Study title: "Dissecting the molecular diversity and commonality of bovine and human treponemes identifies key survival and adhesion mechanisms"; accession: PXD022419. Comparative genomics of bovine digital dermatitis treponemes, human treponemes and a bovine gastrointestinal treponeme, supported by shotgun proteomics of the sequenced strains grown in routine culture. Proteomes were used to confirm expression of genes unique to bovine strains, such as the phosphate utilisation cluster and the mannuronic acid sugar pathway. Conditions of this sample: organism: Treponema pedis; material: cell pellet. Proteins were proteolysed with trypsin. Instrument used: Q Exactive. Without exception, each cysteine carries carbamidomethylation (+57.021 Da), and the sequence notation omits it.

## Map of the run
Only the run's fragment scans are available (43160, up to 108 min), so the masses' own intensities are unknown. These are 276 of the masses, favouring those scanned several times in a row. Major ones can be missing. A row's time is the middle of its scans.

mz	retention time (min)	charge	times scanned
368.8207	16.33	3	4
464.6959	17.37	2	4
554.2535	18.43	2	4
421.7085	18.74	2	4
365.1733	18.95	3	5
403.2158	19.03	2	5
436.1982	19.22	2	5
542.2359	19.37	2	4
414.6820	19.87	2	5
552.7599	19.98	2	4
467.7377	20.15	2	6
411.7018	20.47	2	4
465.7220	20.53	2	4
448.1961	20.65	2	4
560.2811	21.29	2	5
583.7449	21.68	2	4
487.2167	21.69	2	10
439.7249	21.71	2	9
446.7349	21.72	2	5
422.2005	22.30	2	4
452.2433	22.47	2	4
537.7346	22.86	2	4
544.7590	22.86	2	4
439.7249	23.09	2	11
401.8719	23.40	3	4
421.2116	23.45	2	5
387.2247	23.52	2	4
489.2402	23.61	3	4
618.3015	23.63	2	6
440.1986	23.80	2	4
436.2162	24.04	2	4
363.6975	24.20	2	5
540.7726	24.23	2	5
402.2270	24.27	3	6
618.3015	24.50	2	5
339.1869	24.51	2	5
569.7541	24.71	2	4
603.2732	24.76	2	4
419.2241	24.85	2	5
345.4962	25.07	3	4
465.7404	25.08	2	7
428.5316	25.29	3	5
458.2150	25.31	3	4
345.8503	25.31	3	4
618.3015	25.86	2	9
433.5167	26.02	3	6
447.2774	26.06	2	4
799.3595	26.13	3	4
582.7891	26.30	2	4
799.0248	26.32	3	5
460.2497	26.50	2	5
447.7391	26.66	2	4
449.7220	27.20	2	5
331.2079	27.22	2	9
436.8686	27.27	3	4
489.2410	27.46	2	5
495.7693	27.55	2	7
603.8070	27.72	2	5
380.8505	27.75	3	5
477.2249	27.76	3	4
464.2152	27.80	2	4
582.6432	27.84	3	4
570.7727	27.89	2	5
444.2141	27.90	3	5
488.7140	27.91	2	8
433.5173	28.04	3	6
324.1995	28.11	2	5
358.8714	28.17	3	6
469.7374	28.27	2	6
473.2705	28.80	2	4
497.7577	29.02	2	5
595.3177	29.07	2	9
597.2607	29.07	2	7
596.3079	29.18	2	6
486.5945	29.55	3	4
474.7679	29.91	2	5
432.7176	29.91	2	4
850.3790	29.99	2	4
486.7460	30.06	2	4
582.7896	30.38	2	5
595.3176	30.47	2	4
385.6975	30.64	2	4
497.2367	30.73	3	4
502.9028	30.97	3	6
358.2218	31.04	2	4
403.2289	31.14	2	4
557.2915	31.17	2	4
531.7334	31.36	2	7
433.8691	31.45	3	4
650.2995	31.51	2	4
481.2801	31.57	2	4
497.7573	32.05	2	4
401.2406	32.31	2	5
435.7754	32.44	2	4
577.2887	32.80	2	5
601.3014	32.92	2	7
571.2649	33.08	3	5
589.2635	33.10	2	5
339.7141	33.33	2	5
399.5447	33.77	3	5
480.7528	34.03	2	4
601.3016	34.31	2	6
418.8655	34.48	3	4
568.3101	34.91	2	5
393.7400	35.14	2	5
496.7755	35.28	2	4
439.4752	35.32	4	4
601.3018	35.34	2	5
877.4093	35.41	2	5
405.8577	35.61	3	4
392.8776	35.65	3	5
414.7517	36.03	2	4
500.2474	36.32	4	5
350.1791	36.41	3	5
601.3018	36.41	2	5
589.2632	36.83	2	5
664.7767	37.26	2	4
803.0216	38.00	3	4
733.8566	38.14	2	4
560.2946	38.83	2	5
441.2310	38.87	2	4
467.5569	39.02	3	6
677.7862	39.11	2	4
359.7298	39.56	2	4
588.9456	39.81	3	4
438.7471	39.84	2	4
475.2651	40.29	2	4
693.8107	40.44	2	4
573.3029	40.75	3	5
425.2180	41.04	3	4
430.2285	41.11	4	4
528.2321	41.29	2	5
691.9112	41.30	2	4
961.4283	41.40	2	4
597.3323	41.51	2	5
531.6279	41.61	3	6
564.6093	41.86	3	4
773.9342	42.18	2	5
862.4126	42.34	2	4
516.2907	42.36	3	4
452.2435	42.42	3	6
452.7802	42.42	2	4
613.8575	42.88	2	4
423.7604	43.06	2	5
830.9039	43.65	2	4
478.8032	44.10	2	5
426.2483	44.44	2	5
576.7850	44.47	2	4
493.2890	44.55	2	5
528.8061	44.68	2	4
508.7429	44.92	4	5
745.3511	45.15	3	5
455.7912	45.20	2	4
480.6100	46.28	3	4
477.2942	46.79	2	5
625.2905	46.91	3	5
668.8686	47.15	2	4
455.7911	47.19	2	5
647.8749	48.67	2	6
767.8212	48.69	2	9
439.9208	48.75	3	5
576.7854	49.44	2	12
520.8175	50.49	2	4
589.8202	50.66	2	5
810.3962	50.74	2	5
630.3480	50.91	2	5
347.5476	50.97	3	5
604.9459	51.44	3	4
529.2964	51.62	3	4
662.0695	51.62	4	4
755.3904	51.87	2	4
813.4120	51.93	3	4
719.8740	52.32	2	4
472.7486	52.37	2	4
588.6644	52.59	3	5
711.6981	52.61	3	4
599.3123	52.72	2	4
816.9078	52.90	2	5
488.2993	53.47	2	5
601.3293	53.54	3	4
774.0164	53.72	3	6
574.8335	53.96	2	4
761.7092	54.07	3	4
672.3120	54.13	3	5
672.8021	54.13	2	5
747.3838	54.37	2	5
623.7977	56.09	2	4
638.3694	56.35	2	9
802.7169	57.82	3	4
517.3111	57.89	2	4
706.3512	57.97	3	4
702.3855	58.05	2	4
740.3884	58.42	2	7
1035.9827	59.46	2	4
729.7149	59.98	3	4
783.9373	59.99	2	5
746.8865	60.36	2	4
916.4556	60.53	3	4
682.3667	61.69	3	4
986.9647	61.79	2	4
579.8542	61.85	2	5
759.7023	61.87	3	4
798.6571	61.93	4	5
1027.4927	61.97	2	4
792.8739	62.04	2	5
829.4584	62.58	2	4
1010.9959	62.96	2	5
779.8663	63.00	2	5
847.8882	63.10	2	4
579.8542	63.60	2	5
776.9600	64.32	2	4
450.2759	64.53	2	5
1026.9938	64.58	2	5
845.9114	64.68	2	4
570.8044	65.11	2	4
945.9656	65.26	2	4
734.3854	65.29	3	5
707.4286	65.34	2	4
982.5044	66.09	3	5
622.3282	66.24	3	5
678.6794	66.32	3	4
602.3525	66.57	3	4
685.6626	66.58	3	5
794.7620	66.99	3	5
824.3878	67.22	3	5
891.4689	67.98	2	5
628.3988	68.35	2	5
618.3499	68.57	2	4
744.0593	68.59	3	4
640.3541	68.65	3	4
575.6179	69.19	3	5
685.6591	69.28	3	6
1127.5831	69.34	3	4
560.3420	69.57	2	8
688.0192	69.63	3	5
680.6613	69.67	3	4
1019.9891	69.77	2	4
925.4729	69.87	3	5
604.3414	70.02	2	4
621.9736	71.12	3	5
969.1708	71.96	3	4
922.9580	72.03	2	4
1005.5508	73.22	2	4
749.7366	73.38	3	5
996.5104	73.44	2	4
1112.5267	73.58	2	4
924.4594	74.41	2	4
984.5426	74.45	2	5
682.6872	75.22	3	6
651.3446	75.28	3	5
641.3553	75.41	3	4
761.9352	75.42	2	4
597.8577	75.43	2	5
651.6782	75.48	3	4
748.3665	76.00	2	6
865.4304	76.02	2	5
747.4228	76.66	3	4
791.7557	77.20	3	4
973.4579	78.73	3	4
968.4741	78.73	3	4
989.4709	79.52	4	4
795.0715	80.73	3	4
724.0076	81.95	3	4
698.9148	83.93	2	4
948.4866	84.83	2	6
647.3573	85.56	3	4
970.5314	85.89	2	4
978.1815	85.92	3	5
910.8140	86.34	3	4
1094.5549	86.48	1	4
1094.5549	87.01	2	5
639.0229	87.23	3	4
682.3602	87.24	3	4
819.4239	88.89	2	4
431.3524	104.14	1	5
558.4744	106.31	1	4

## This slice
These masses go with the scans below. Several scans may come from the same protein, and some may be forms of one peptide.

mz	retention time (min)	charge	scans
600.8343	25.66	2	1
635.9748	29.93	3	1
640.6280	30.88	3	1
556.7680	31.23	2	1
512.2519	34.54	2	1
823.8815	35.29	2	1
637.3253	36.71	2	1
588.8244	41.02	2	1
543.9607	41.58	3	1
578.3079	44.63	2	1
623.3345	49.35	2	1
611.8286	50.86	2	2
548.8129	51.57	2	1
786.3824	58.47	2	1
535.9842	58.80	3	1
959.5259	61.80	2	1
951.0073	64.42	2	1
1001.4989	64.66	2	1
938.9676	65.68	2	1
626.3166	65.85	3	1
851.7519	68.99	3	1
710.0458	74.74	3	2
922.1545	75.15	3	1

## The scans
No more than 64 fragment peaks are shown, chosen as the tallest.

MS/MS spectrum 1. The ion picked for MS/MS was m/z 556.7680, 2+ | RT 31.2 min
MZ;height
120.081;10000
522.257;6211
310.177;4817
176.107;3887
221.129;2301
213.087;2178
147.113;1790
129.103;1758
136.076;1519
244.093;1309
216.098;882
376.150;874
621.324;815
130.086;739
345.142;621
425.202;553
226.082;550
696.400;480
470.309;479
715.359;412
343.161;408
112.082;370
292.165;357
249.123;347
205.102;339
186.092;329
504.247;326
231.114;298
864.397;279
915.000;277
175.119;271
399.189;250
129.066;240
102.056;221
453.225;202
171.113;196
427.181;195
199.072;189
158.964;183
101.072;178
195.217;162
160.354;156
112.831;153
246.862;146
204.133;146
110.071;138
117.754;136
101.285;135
Suggested sequence: FTNEVPDYK
Est. probability: 99%
From: Isoleucine--tRNA ligase (ileS, S5ZYU2, Treponema pedis)
Labelled peaks: 147.113 is y1 +K; 310.177 is y2 +Y; 425.202 is y3 +D; 522.257 is y4 +P; 621.324 is y5 +V; 864.397 is y7 +NE; 249.123 is b2 +FT; 129.103 is y1-H2O; 130.086 is y1-NH3; 292.165 is y2-H2O; 504.247 is y4-H2O; 231.114 is b2-H2O; 221.129 is a2; 213.087 is internal-PD; 216.098 is internal-TN; 226.082 is internal-NE-H2O; 244.093 is internal-NE; 343.161 is internal-NEV; 345.142 is internal-TNE; 376.150 is internal-PDY; 102.056 is Imm-E; 120.081 is Imm-F; 136.076 is Imm-Y

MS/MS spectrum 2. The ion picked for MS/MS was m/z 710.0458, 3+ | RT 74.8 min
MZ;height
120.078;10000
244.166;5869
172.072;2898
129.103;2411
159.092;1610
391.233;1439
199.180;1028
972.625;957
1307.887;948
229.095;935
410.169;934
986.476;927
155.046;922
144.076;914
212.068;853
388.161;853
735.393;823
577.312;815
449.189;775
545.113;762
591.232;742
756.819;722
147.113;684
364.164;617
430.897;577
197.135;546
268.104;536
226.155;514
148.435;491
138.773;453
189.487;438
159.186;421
Suggested sequence: no reliable match

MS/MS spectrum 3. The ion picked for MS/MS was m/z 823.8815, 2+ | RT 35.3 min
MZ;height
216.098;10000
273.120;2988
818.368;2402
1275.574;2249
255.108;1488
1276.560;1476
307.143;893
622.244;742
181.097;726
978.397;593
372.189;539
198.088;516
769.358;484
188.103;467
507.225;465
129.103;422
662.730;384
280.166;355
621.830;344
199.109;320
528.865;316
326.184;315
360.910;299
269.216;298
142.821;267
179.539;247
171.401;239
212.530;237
Suggested sequence: NTGVPTVCPVDAECK
Est. probability: 99%
From: Isoleucine--tRNA ligase (ileS, S5ZYU2, Treponema pedis)
Labelled peaks: 307.143 is y2 +CK; 507.225 is y4 +AE; 622.244 is y5 +D; 818.368 is y7 +PV; 978.397 is y8 +C; 1275.574 is y11 +PTV; 216.098 is b2 +NT; 273.120 is b3 +G; 372.189 is b4 +V; 129.103 is y1-H2O; 198.088 is b2-H2O; 255.108 is b3-H2O; 188.103 is a2; 181.097 is internal-PT-H2O; 199.109 is internal-PT

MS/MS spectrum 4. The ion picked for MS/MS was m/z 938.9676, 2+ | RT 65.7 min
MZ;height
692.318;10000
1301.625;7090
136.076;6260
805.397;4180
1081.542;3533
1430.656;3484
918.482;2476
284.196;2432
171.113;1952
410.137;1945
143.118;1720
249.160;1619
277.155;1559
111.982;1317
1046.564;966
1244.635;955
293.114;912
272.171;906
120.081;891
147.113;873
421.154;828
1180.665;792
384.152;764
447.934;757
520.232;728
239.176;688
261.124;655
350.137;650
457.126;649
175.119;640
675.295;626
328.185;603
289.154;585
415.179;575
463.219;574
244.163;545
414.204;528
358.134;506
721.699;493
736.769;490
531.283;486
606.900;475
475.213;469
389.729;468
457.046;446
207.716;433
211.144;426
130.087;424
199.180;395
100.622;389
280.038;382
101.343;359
Suggested sequence: GLLYEGYYILPYCPR
Est. probability: 99%
From: Isoleucine--tRNA ligase (ileS, S5ZYU2, Treponema pedis)
Labelled peaks: 175.119 is y1 +R; 272.171 is y2 +P; 692.318 is y5 +PYC; 805.397 is y6 +L; 918.482 is y7 +I; 1081.542 is y8 +Y; 1244.635 is y9 +Y; 1301.625 is y10 +G; 1430.656 is y11 +E; 171.113 is b2 +GL; 284.196 is b3 +L; 415.179 is y3-NH3; 675.295 is y5-NH3; 143.118 is a2; 211.144 is internal-LP; 249.160 is internal-LY-CO; 261.124 is internal-PY; 277.155 is internal-LY; 293.114 is internal-YE; 350.137 is internal-YEG; 384.152 is internal-GYY; 421.154 is internal-PYC; 463.219 is internal-LYEG; 136.076 is Imm-Y

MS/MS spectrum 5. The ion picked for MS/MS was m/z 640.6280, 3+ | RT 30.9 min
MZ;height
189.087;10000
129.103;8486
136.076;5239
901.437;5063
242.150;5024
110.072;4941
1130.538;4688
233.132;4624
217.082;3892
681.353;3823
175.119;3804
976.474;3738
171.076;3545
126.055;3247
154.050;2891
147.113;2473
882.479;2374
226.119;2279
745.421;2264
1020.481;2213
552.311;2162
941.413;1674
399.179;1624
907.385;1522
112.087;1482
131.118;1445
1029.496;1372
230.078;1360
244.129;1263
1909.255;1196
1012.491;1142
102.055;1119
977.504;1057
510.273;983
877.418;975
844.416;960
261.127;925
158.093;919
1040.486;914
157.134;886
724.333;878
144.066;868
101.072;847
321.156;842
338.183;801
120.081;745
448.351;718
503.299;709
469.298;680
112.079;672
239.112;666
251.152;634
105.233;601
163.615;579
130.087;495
Suggested sequence: SENDTDKTQGYETLYR
Est. probability: 99%
From: Isoleucine--tRNA ligase (ileS, S5ZYU2, Treponema pedis)
Labelled peaks: 175.119 is y1 +R; 338.183 is y2 +Y; 552.311 is y4 +TL; 681.353 is y5 +E; 844.416 is y6 +Y; 901.437 is y7 +G; 1029.496 is y8 +Q; 1130.538 is y9 +T; 217.082 is b2 +SE; 158.093 is y1-NH3; 321.156 is y2-NH3; 189.087 is a2; 101.072 is Imm-Q; 102.055 is Imm-E; 112.087 is Imm-R-NH3; 136.076 is Imm-Y

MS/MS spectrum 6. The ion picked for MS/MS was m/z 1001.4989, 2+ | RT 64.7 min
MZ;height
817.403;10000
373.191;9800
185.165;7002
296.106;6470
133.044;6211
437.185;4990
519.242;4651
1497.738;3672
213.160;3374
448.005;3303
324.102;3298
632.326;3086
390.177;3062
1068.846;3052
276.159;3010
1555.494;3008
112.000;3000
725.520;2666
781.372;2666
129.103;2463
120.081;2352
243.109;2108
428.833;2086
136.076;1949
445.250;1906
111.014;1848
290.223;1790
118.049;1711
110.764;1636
Suggested sequence: VICYINQFFGQIGGEEK
Est. probability: 80%
Also possible: another sequence or form [20%]
From: Glycine/betaine/sarcosine/D-proline reductase family selenoprotein B (HMPREF9195_01330, A0AA87NRX0, Treponema medium), if the peptide is right
Labelled peaks: 276.159 is y2 +EK; 519.242 is y5 +GGE; 632.326 is y6 +I; 817.403 is y8 +GQ; 213.160 is b2 +VI; 373.191 is b3 +C; 129.103 is y1-H2O; 185.165 is a2; 243.109 is internal-NQ; 296.106 is internal-CY-CO; 324.102 is internal-CY; 390.177 is internal-NQF; 437.185 is internal-ICY; 120.081 is Imm-F; 133.044 is Imm-C(cam); 136.076 is Imm-Y

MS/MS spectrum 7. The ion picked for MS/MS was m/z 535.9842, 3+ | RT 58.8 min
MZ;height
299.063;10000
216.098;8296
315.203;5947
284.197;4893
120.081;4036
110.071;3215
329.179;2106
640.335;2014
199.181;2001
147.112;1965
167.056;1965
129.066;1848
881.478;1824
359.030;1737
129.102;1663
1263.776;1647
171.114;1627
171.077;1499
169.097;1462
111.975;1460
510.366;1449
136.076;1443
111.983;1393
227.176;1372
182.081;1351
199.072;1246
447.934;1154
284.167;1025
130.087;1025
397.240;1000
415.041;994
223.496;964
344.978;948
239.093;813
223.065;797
Suggested sequence: TNLIGLILQTSHPAK
Est. probability: 90%
From: Threonine synthase (TPE_1801, S5ZVG2, Treponema pedis)
Labelled peaks: 147.112 is y1 +K; 315.203 is y3 +PA; 640.335 is y6 +TSH; 881.478 is y8 +LQ; 216.098 is b2 +TN; 329.179 is b3 +L; 129.102 is y1-H2O; 130.087 is y1-NH3; 199.072 is b2-NH3; 284.197 is internal-LIG; 110.071 is Imm-H

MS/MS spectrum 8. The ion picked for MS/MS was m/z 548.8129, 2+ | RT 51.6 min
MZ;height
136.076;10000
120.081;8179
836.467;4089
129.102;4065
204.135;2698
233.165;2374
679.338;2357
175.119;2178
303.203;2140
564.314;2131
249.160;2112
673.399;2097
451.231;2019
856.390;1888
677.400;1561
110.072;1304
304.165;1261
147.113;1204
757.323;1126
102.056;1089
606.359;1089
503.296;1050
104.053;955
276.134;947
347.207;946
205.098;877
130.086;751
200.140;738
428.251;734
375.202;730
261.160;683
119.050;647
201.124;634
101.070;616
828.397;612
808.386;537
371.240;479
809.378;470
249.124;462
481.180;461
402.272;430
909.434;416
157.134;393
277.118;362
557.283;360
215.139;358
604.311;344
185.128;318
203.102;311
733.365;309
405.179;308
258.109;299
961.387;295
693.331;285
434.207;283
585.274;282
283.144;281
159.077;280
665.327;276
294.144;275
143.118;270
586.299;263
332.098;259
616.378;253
Suggested sequence: LFYGIGTIGR
Est. probability: 98%
From: Sugar (Glycoside-Pentoside-hexuronide)transporter (TPE_1946, S5ZVS7, Treponema pedis)
Labelled peaks: 175.119 is y1 +R; 503.296 is y5; 616.378 is y6 +I; 673.399 is y7 +G; 836.467 is y8 +Y; 261.160 is b2 +LF; 233.165 is a2; 120.081 is Imm-F; 136.076 is Imm-Y
Probably co-isolated: YLNGHGDVIAGFVVGK/3 at m/z 549.30, with 147.113 is y1; 204.135 is y2; 303.203 is y3; 402.272 is y4; 585.274 is b5; 606.359 is y6; 677.400 is y7; 757.323 is b7; 856.390 is b8

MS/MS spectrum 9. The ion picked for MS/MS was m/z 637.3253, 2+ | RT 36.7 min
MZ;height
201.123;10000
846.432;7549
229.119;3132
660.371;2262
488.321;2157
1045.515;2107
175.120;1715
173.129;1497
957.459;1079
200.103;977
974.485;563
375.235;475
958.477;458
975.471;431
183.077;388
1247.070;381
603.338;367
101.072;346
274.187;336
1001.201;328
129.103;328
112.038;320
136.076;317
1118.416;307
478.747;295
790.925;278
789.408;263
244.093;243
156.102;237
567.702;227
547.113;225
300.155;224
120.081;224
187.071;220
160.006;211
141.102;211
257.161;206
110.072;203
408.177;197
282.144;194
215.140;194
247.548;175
Suggested sequence: DIAQGEGDLTVR
Est. probability: 99%
From: Methyl-accepting chemotaxis protein (HMPREF9195_02195, A0AA87NPN1, Treponema medium)
Labelled peaks: 175.120 is y1 +R; 274.187 is y2 +V; 375.235 is y3 +T; 488.321 is y4 +L; 603.338 is y5 +D; 660.371 is y6 +G; 789.408 is y7 +E; 846.432 is y8 +G; 974.485 is y9 +Q; 1045.515 is y10 +A; 229.119 is b2 +DI; 300.155 is b3 +A; 257.161 is y2-NH3; 957.459 is y9-NH3; 478.747 is y9-H2O++; 282.144 is b3-H2O; 201.123 is a2; 187.071 is internal-GE; 200.103 is internal-AQ; 215.140 is internal-LT; 244.093 is internal-GEG; 101.072 is Imm-Q

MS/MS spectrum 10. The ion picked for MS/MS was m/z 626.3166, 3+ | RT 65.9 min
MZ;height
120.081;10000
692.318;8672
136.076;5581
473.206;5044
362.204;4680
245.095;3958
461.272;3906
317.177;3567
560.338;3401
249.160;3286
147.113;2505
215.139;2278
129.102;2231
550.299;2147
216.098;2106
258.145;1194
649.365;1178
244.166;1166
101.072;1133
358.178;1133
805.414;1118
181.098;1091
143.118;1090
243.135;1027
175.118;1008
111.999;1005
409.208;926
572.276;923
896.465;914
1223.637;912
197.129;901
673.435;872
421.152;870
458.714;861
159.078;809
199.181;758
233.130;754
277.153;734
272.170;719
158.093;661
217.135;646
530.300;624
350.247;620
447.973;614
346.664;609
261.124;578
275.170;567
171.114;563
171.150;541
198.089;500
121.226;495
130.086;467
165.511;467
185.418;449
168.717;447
Same neutral mass as scan 4, at another charge and at about the same time. Shared peaks include scan 4's b2, y1, y2, y5 and y6.
Suggested sequence: GLLYEGYYILPYCPR
Est. probability: 90%
From: Isoleucine--tRNA ligase (ileS, S5ZYU2, Treponema pedis)
Labelled peaks: 175.118 is y1 +R; 272.170 is y2 +P; 692.318 is y5 +PYC; 346.664 is y5++; 805.414 is y6 +L; 171.114 is b2 +GL; 158.093 is y1-NH3; 143.118 is a2; 421.152 is internal-PYC; 136.076 is Imm-Y

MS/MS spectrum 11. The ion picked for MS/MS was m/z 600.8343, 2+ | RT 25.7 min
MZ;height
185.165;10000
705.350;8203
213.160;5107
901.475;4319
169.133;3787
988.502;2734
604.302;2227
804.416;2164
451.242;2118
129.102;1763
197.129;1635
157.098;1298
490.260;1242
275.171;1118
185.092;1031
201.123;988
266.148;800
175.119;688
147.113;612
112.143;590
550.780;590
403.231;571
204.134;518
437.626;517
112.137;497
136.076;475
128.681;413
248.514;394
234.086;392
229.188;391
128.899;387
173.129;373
Suggested sequence: VLSPVTNSQAGK
Est. probability: 99%
From: Isoleucine--tRNA ligase (ileS, S5ZYU2, Treponema pedis)
Labelled peaks: 147.113 is y1 +K; 204.134 is y2 +G; 275.171 is y3 +A; 403.231 is y4 +Q; 490.260 is y5 +S; 604.302 is y6 +N; 705.350 is y7 +T; 804.416 is y8 +V; 901.475 is y9 +P; 451.242 is y9++; 988.502 is y10 +S; 213.160 is b2 +VL; 129.102 is y1-H2O; 185.165 is a2; 157.098 is internal-SP-CO; 169.133 is internal-PV-CO; 173.129 is internal-LS-CO; 185.092 is internal-SP; 197.129 is internal-PV; 201.123 is internal-LS

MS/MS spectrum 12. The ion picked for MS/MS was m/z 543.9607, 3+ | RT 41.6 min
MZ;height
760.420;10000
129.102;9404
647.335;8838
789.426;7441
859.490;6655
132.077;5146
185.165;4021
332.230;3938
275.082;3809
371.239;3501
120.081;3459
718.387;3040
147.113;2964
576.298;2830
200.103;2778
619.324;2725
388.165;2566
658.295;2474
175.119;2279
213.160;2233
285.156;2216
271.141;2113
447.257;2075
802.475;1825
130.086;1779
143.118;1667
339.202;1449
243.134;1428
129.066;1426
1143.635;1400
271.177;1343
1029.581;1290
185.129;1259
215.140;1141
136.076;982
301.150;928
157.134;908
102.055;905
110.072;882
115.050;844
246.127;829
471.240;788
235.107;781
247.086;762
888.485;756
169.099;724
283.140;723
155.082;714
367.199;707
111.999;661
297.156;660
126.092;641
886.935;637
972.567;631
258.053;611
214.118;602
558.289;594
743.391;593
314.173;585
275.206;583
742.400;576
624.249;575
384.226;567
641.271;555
Suggested sequence: NCIVNGLVLAEDGKK
Est. probability: 99%
From: Isoleucine--tRNA ligase (ileS, S5ZYU2, Treponema pedis)
Labelled peaks: 147.113 is y1 +K; 275.206 is y2 +K; 332.230 is y3 +G; 447.257 is y4 +D; 576.298 is y5 +E; 647.335 is y6 +A; 760.420 is y7 +L; 859.490 is y8 +V; 972.567 is y9 +L; 1029.581 is y10 +G; 1143.635 is y11 +N; 275.082 is b2 +NC; 388.165 is b3 +I; 658.295 is b6 +VNG; 129.102 is y1-H2O; 130.086 is y1-NH3; 558.289 is y5-H2O; 742.400 is y7-H2O; 743.391 is y7-NH3; 258.053 is b2-NH3; 641.271 is b6-NH3; 247.086 is a2; 157.134 is internal-LA-CO; 185.129 is internal-LA; 185.165 is internal-IV-CO; 213.160 is internal-IV; 214.118 is internal-VN; 271.141 is internal-VNG; 285.156 is internal-NGL; 301.150 is internal-DGK; 314.173 is internal-LAE; 384.226 is internal-IVNG; 102.055 is Imm-E
Probably co-isolated: AGAVAVMALER/2 at m/z 544.30, with 129.066 is b2; 175.119 is y1; 200.103 is b3; 619.324 is y5; 718.387 is y6; 789.426 is y7

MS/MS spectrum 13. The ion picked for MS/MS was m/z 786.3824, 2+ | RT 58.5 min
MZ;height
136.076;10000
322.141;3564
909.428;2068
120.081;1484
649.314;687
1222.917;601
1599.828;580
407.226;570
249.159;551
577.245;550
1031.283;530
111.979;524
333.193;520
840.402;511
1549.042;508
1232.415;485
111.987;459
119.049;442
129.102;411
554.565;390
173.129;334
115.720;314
Suggested sequence: TGYIIDPYGGMAWK
Est. probability: 90%
From: Threonine synthase (TPE_1801, S5ZVG2, Treponema pedis)
Labelled peaks: 333.193 is y2 +WK; 649.314 is y6; 909.428 is y8 +PY; 322.141 is b3 +TGY; 129.102 is y1-H2O; 577.245 is internal-PYGGMA; 136.076 is Imm-Y

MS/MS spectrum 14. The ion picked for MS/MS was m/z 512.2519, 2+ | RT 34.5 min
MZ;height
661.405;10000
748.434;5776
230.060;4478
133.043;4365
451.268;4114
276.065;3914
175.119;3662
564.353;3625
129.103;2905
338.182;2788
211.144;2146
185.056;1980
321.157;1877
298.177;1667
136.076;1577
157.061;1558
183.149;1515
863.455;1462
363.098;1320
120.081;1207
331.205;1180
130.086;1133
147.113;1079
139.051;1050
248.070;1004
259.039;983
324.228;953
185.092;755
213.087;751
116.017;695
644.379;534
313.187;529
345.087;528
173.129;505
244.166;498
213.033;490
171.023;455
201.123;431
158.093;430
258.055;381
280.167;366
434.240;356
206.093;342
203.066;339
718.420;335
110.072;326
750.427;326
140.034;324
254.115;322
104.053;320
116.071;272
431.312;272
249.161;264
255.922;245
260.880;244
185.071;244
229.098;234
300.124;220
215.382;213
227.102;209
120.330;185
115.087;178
Suggested sequence: CDSPLIYR
Est. probability: 99%
From: Isoleucine--tRNA ligase (ileS, S5ZYU2, Treponema pedis)
Labelled peaks: 175.119 is y1 +R; 338.182 is y2 +Y; 451.268 is y3 +I; 564.353 is y4 +L; 661.405 is y5 +P; 331.205 is y5++; 748.434 is y6 +S; 863.455 is y7 +D; 276.065 is b2 +CD; 363.098 is b3 +S; 158.093 is y1-NH3; 321.157 is y2-NH3; 434.240 is y3-NH3; 644.379 is y5-NH3; 258.055 is b2-H2O; 345.087 is b3-H2O; 133.043 is a1; 248.070 is a2; 183.149 is internal-PL-CO; 185.056 is internal-DS-H2O; 185.092 is internal-SP; 203.066 is internal-DS; 211.144 is internal-PL; 280.167 is internal-SPL-H2O; 298.177 is internal-SPL; 324.228 is internal-PLI; 136.076 is Imm-Y

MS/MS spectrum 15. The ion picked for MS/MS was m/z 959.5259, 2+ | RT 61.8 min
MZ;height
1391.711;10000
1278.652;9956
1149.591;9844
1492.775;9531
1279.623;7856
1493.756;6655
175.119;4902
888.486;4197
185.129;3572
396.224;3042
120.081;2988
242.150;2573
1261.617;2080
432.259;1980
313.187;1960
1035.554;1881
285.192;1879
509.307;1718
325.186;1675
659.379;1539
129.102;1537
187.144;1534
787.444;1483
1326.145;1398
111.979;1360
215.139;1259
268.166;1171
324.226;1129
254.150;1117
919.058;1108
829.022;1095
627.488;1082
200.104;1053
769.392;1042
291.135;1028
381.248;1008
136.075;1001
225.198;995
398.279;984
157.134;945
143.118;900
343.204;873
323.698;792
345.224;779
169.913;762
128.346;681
Suggested sequence: LAAGLTIENFTQNISAVR
Est. probability: 99%
From: PsbP C-terminal domain-containing protein (TPE_0026, S6A7R1, Treponema pedis)
Labelled peaks: 175.119 is y1 +R; 345.224 is y3 +AV; 432.259 is y4 +S; 659.379 is y6 +NI; 787.444 is y7 +Q; 888.486 is y8 +T; 1035.554 is y9 +F; 1149.591 is y10 +N; 1278.652 is y11 +E; 1391.711 is y12 +I; 1492.775 is y13 +T; 185.129 is b2 +LA; 313.187 is b4 +AG; 1261.617 is y11-NH3; 509.307 is b6-H2O; 157.134 is a2; 285.192 is a4; 187.144 is internal-LT-CO; 200.104 is internal-AAG; 215.139 is internal-LT; 242.150 is internal-AGL; 120.081 is Imm-F

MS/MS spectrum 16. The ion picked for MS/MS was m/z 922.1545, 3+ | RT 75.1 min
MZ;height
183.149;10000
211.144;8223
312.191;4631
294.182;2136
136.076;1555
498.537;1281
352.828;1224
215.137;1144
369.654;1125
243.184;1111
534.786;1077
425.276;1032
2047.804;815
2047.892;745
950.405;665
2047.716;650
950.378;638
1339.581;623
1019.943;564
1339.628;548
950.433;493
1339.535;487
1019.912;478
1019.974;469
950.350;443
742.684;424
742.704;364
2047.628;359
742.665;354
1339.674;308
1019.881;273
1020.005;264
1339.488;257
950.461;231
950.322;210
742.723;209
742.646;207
Suggested sequence: IPITPIAQTTYILELFHGATCNYK
Est. probability: 55%
Also possible: another sequence or form [45%]
From: Threonine synthase (TPE_1801, S5ZVG2, Treponema pedis), if the peptide is right
Labelled peaks: 950.405 is y8; 1339.628 is y11 +ELF; 211.144 is b2 +IP; 425.276 is b4 +IT; 183.149 is a2; 215.137 is internal-IT; 294.182 is internal-PIT-H2O; 312.191 is internal-PIT; 136.076 is Imm-Y

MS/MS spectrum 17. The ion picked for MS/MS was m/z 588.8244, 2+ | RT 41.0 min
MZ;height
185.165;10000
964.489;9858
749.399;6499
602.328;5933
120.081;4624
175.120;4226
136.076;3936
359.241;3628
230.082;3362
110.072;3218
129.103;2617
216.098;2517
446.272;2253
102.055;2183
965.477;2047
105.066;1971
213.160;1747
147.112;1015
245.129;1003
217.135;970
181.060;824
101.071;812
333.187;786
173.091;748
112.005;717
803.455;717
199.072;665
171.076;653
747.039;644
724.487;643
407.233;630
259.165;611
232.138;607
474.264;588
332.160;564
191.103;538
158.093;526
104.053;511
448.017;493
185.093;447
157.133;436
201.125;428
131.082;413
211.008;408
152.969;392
Suggested sequence: VISQFGADALR
Est. probability: 99%
From: Isoleucine--tRNA ligase (ileS, S5ZYU2, Treponema pedis)
Labelled peaks: 175.120 is y1 +R; 359.241 is y3 +AL; 474.264 is y4 +D; 602.328 is y6 +GA; 749.399 is y7 +F; 964.489 is y9 +SQ; 213.160 is b2 +VI; 158.093 is y1-NH3; 185.165 is a2; 201.125 is internal-IS; 216.098 is internal-SQ; 101.071 is Imm-Q; 120.081 is Imm-F

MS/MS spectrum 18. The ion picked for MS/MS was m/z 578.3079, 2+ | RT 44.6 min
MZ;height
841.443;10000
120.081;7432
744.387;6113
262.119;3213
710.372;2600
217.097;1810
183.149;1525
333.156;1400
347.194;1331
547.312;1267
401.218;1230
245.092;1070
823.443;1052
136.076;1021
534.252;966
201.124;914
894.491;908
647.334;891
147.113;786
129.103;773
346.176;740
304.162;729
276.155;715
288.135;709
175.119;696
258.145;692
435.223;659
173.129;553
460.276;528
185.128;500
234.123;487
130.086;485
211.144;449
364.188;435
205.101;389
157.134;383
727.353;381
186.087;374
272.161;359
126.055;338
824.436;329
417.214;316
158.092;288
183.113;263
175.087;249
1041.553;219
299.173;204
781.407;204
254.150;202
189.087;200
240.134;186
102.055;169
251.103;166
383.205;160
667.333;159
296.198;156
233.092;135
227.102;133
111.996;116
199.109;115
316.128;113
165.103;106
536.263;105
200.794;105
Suggested sequence: FNAIYSLAEK
Est. probability: 99%
From: Methyl-accepting chemotaxis protein (TPE_1382, S5ZMQ5, Treponema pedis)
Labelled peaks: 147.113 is y1 +K; 276.155 is y2 +E; 347.194 is y3 +A; 460.276 is y4 +L; 547.312 is y5 +S; 710.372 is y6 +Y; 894.491 is y8 +AI; 262.119 is b2 +FN; 333.156 is b3 +A; 129.103 is y1-H2O; 130.086 is y1-NH3; 258.145 is y2-H2O; 245.092 is b2-NH3; 316.128 is b3-NH3; 234.123 is a2; 157.134 is internal-AI-CO; 158.092 is internal-NA-CO; 185.128 is internal-AI; 186.087 is internal-NA; 233.092 is internal-YS-H2O; 251.103 is internal-YS; 254.150 is internal-SLA-H2O; 272.161 is internal-SLA; 299.173 is internal-NAI; 346.176 is internal-IYS-H2O; 364.188 is internal-IYS; 435.223 is internal-AIYS; 102.055 is Imm-E; 120.081 is Imm-F; 136.076 is Imm-Y
Probably co-isolated: ISIPPLTEER/2 at m/z 577.83, with 175.119 is y1; 201.124 is b2; 304.162 is y2; 534.252 is y4; 647.334 is y5; 744.387 is y6; 841.443 is y7; 1041.553 is y9

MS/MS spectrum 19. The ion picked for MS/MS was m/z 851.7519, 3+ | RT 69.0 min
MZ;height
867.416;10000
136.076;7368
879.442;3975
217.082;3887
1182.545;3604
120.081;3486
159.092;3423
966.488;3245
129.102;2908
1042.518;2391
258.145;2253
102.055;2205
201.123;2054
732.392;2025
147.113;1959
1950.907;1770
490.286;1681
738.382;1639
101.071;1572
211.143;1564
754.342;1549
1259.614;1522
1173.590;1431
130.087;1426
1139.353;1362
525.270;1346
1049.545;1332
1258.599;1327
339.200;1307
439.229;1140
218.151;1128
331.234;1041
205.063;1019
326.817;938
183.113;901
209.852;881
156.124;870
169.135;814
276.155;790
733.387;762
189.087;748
Suggested sequence: LPLQGNDEVTDLSEYFNQTIEK
Est. probability: 98%
From: Methyl-accepting chemotaxis protein (TPE_1382, S5ZMQ5, Treponema pedis)
Labelled peaks: 147.113 is y1 +K; 276.155 is y2 +E; 490.286 is y4 +TI; 732.392 is y6 +NQ; 879.442 is y7 +F; 1042.518 is y8 +Y; 1258.599 is y10 +SE; 211.143 is b2 +LP; 738.382 is b7; 867.416 is b8 +E; 966.488 is b9 +V; 1182.545 is b11 +TD; 129.102 is y1-H2O; 130.087 is y1-NH3; 258.145 is y2-H2O; 1049.545 is b10-H2O; 183.113 is internal-VT-H2O; 189.087 is internal-TD-CO; 201.123 is internal-VT; 217.082 is internal-TD; 339.200 is internal-PLQ; 101.071 is Imm-Q; 102.055 is Imm-E; 120.081 is Imm-F; 136.076 is Imm-Y

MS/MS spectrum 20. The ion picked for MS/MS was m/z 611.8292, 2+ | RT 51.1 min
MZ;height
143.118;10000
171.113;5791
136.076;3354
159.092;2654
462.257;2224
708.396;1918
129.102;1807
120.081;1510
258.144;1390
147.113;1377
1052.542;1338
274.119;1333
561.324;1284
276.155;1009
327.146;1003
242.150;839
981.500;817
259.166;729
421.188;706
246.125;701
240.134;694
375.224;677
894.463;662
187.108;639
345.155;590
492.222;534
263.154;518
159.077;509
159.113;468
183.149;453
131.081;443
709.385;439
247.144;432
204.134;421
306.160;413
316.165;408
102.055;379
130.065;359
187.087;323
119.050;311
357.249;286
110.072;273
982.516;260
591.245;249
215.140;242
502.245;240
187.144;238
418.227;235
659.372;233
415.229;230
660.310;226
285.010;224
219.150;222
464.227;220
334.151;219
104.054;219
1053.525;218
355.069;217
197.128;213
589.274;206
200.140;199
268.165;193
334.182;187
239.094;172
Suggested sequence: AVASWFVSVEK
Est. probability: 99%
From: Isoleucine--tRNA ligase (ileS, S5ZYU2, Treponema pedis)
Labelled peaks: 147.113 is y1 +K; 276.155 is y2 +E; 375.224 is y3 +V; 462.257 is y4 +S; 561.324 is y5 +V; 708.396 is y6 +F; 981.500 is y8 +SW; 1052.542 is y9 +A; 171.113 is b2 +AV; 242.150 is b3 +A; 129.102 is y1-H2O; 258.144 is y2-H2O; 143.118 is a2; 131.081 is internal-AS-CO; 159.077 is internal-AS; 159.113 is internal-VS-CO; 187.108 is internal-VS; 219.150 is internal-FV-CO; 246.125 is internal-SW-CO; 247.144 is internal-FV; 274.119 is internal-SW; 327.146 is internal-ASW-H2O; 345.155 is internal-ASW; 421.188 is internal-SWF; 492.222 is internal-ASWF; 102.055 is Imm-E; 120.081 is Imm-F; 159.092 is Imm-W

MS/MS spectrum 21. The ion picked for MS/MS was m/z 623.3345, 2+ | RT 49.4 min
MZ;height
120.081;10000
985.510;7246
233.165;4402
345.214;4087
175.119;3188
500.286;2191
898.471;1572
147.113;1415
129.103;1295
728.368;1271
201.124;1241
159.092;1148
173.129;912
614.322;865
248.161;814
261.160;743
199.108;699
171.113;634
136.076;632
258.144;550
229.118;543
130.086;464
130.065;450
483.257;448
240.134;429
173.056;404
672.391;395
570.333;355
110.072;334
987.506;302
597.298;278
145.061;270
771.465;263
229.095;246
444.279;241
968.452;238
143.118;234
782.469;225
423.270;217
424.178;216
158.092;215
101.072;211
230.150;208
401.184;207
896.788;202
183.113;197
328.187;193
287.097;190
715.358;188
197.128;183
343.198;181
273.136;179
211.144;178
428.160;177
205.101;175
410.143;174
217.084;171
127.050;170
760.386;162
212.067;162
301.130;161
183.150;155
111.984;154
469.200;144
Suggested sequence: FLSGLNNPLDR
Est. probability: 99%
From: Isoleucine--tRNA ligase (ileS, S5ZYU2, Treponema pedis)
Labelled peaks: 175.119 is y1 +R; 500.286 is y4 +PLD; 614.322 is y5 +N; 728.368 is y6 +N; 898.471 is y8 +GL; 985.510 is y9 +S; 261.160 is b2 +FL; 158.092 is y1-NH3; 483.257 is y4-NH3; 597.298 is y5-NH3; 233.165 is a2; 127.050 is internal-SG-H2O; 143.118 is internal-GL-CO; 145.061 is internal-SG; 171.113 is internal-GL; 173.129 is internal-LS-CO; 183.113 is internal-LS-H2O; 183.150 is internal-PL-CO; 201.124 is internal-LS; 211.144 is internal-PL; 229.095 is internal-NN; 229.118 is internal-LD; 240.134 is internal-LSG-H2O; 258.144 is internal-LSG; 120.081 is Imm-F

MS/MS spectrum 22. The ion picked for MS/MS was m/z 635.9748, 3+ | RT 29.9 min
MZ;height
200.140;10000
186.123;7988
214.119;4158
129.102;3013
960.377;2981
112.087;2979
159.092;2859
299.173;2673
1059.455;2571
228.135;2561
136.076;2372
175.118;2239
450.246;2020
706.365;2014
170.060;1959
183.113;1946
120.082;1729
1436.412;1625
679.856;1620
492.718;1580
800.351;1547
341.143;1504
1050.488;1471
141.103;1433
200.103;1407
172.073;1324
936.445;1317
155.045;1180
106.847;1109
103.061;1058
Suggested sequence: NLAAGEDGKNTEAGQGAFR
Est. probability: 90%
From: Isoleucine--tRNA ligase (ileS, S5ZYU2, Treponema pedis)
Labelled peaks: 175.118 is y1 +R; 450.246 is y4 +GAF; 706.365 is y7 +AGQ; 936.445 is y9 +TE; 1050.488 is y10 +N; 228.135 is b2 +NL; 299.173 is b3 +A; 200.140 is a2; 200.103 is internal-AAG; 112.087 is Imm-R-NH3; 120.082 is Imm-F

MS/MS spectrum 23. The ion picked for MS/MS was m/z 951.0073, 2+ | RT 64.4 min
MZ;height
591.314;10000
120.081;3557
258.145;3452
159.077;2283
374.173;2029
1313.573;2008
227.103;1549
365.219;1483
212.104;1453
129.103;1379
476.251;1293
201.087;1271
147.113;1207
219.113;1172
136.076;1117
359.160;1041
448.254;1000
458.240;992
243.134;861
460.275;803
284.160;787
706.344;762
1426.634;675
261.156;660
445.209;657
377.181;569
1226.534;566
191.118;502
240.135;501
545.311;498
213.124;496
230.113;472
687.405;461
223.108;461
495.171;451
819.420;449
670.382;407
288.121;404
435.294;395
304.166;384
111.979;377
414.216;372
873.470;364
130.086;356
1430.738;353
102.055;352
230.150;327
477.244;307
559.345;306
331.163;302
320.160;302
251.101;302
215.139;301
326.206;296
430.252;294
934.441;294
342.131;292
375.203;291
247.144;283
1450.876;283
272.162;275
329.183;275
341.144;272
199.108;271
Suggested sequence: ASAELESGGLLWQVALEK
Est. probability: 90%
From: Isoleucine--tRNA ligase (ileS, S5ZYU2, Treponema pedis)
Labelled peaks: 147.113 is y1 +K; 460.275 is y4 +ALE; 559.345 is y5 +V; 687.405 is y6 +Q; 873.470 is y7 +W; 159.077 is b2 +AS; 230.113 is b3 +A; 359.160 is b4 +E; 129.103 is y1-H2O; 130.086 is y1-NH3; 258.145 is y2-H2O; 670.382 is y6-NH3; 212.104 is b3-H2O; 341.144 is b4-H2O; 331.163 is a4; 288.121 is internal-SAE; 414.216 is internal-WQV; 102.055 is Imm-E
Probably co-isolated: TGVFAISYEDIDPEFAK/2 at m/z 951.47, with 365.219 is y3; 476.251 is b5; 591.314 is y5; 706.344 is y6; 819.420 is y7

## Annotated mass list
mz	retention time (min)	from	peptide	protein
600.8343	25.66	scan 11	VLSPVTNSQAGK	ileS
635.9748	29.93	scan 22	NLAAGEDGKNTEAGQGAFR	ileS
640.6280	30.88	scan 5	SENDTDKTQGYETLYR	ileS
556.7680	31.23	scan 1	FTNEVPDYK	ileS
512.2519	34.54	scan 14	CDSPLIYR	ileS
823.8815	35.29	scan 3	NTGVPTVCPVDAECK	ileS
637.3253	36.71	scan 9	DIAQGEGDLTVR	Methyl-accepting chemotaxis protein (A0AA87NPN1)
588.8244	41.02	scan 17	VISQFGADALR	ileS
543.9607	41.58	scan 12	NCIVNGLVLAEDGKK	ileS
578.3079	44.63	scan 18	FNAIYSLAEK	Methyl-accepting chemotaxis protein (S5ZMQ5)
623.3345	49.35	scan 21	FLSGLNNPLDR	ileS
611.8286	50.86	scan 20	AVASWFVSVEK	ileS
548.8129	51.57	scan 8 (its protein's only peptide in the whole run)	LFYGIGTIGR	Sugar (Glycoside-Pentoside-hexuronide)transporter (S5ZVS7) (rests on one peptide)
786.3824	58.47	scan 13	TGYIIDPYGGMAWK	Threonine synthase (S5ZVG2)
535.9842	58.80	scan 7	TNLIGLILQTSHPAK	Threonine synthase (S5ZVG2)
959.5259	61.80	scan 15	LAAGLTIENFTQNISAVR	PsbP C-terminal domain-containing protein (S6A7R1)
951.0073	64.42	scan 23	ASAELESGGLLWQVALEK	ileS
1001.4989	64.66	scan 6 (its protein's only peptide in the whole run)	VICYINQFFGQIGGEEK (uncertain)	Glycine/betaine/sarcosine/D-proline reductase family selenoprotein B (A0AA87NRX0), if the peptide is right (rests on one peptide)
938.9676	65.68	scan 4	GLLYEGYYILPYCPR	ileS
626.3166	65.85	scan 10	GLLYEGYYILPYCPR	ileS
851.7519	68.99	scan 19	LPLQGNDEVTDLSEYFNQTIEK	Methyl-accepting chemotaxis protein (S5ZMQ5)
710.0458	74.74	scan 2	unknown	-
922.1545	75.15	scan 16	IPITPIAQTTYILELFHGATCNYK (uncertain)	Threonine synthase (S5ZVG2), if the peptide is right

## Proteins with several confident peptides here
- Scans 1, 3, 4, 5, 10, 11, 12, 14, 17, 20, 21, 22 and 23: 12 peptides of Isoleucine--tRNA ligase (ileS, S5ZYU2, Treponema pedis). These scans cover residues 170-184, 213-224, 330-348, 380-403, 440-458, 623-637, 651-661, 727-737, 788-803 and 1087-1104 of its 1107 residues.
- Scans 7 and 13: 2 peptides of Threonine synthase (TPE_1801, S5ZVG2, Treponema pedis). These scans cover residues 377-390 and 438-452 of its 501 residues. Scan 16 may belong here too.
- Scans 18 and 19: 2 peptides of Methyl-accepting chemotaxis protein (TPE_1382, S5ZMQ5, Treponema pedis). These scans cover residues 58-79 and 301-310 of its 418 residues.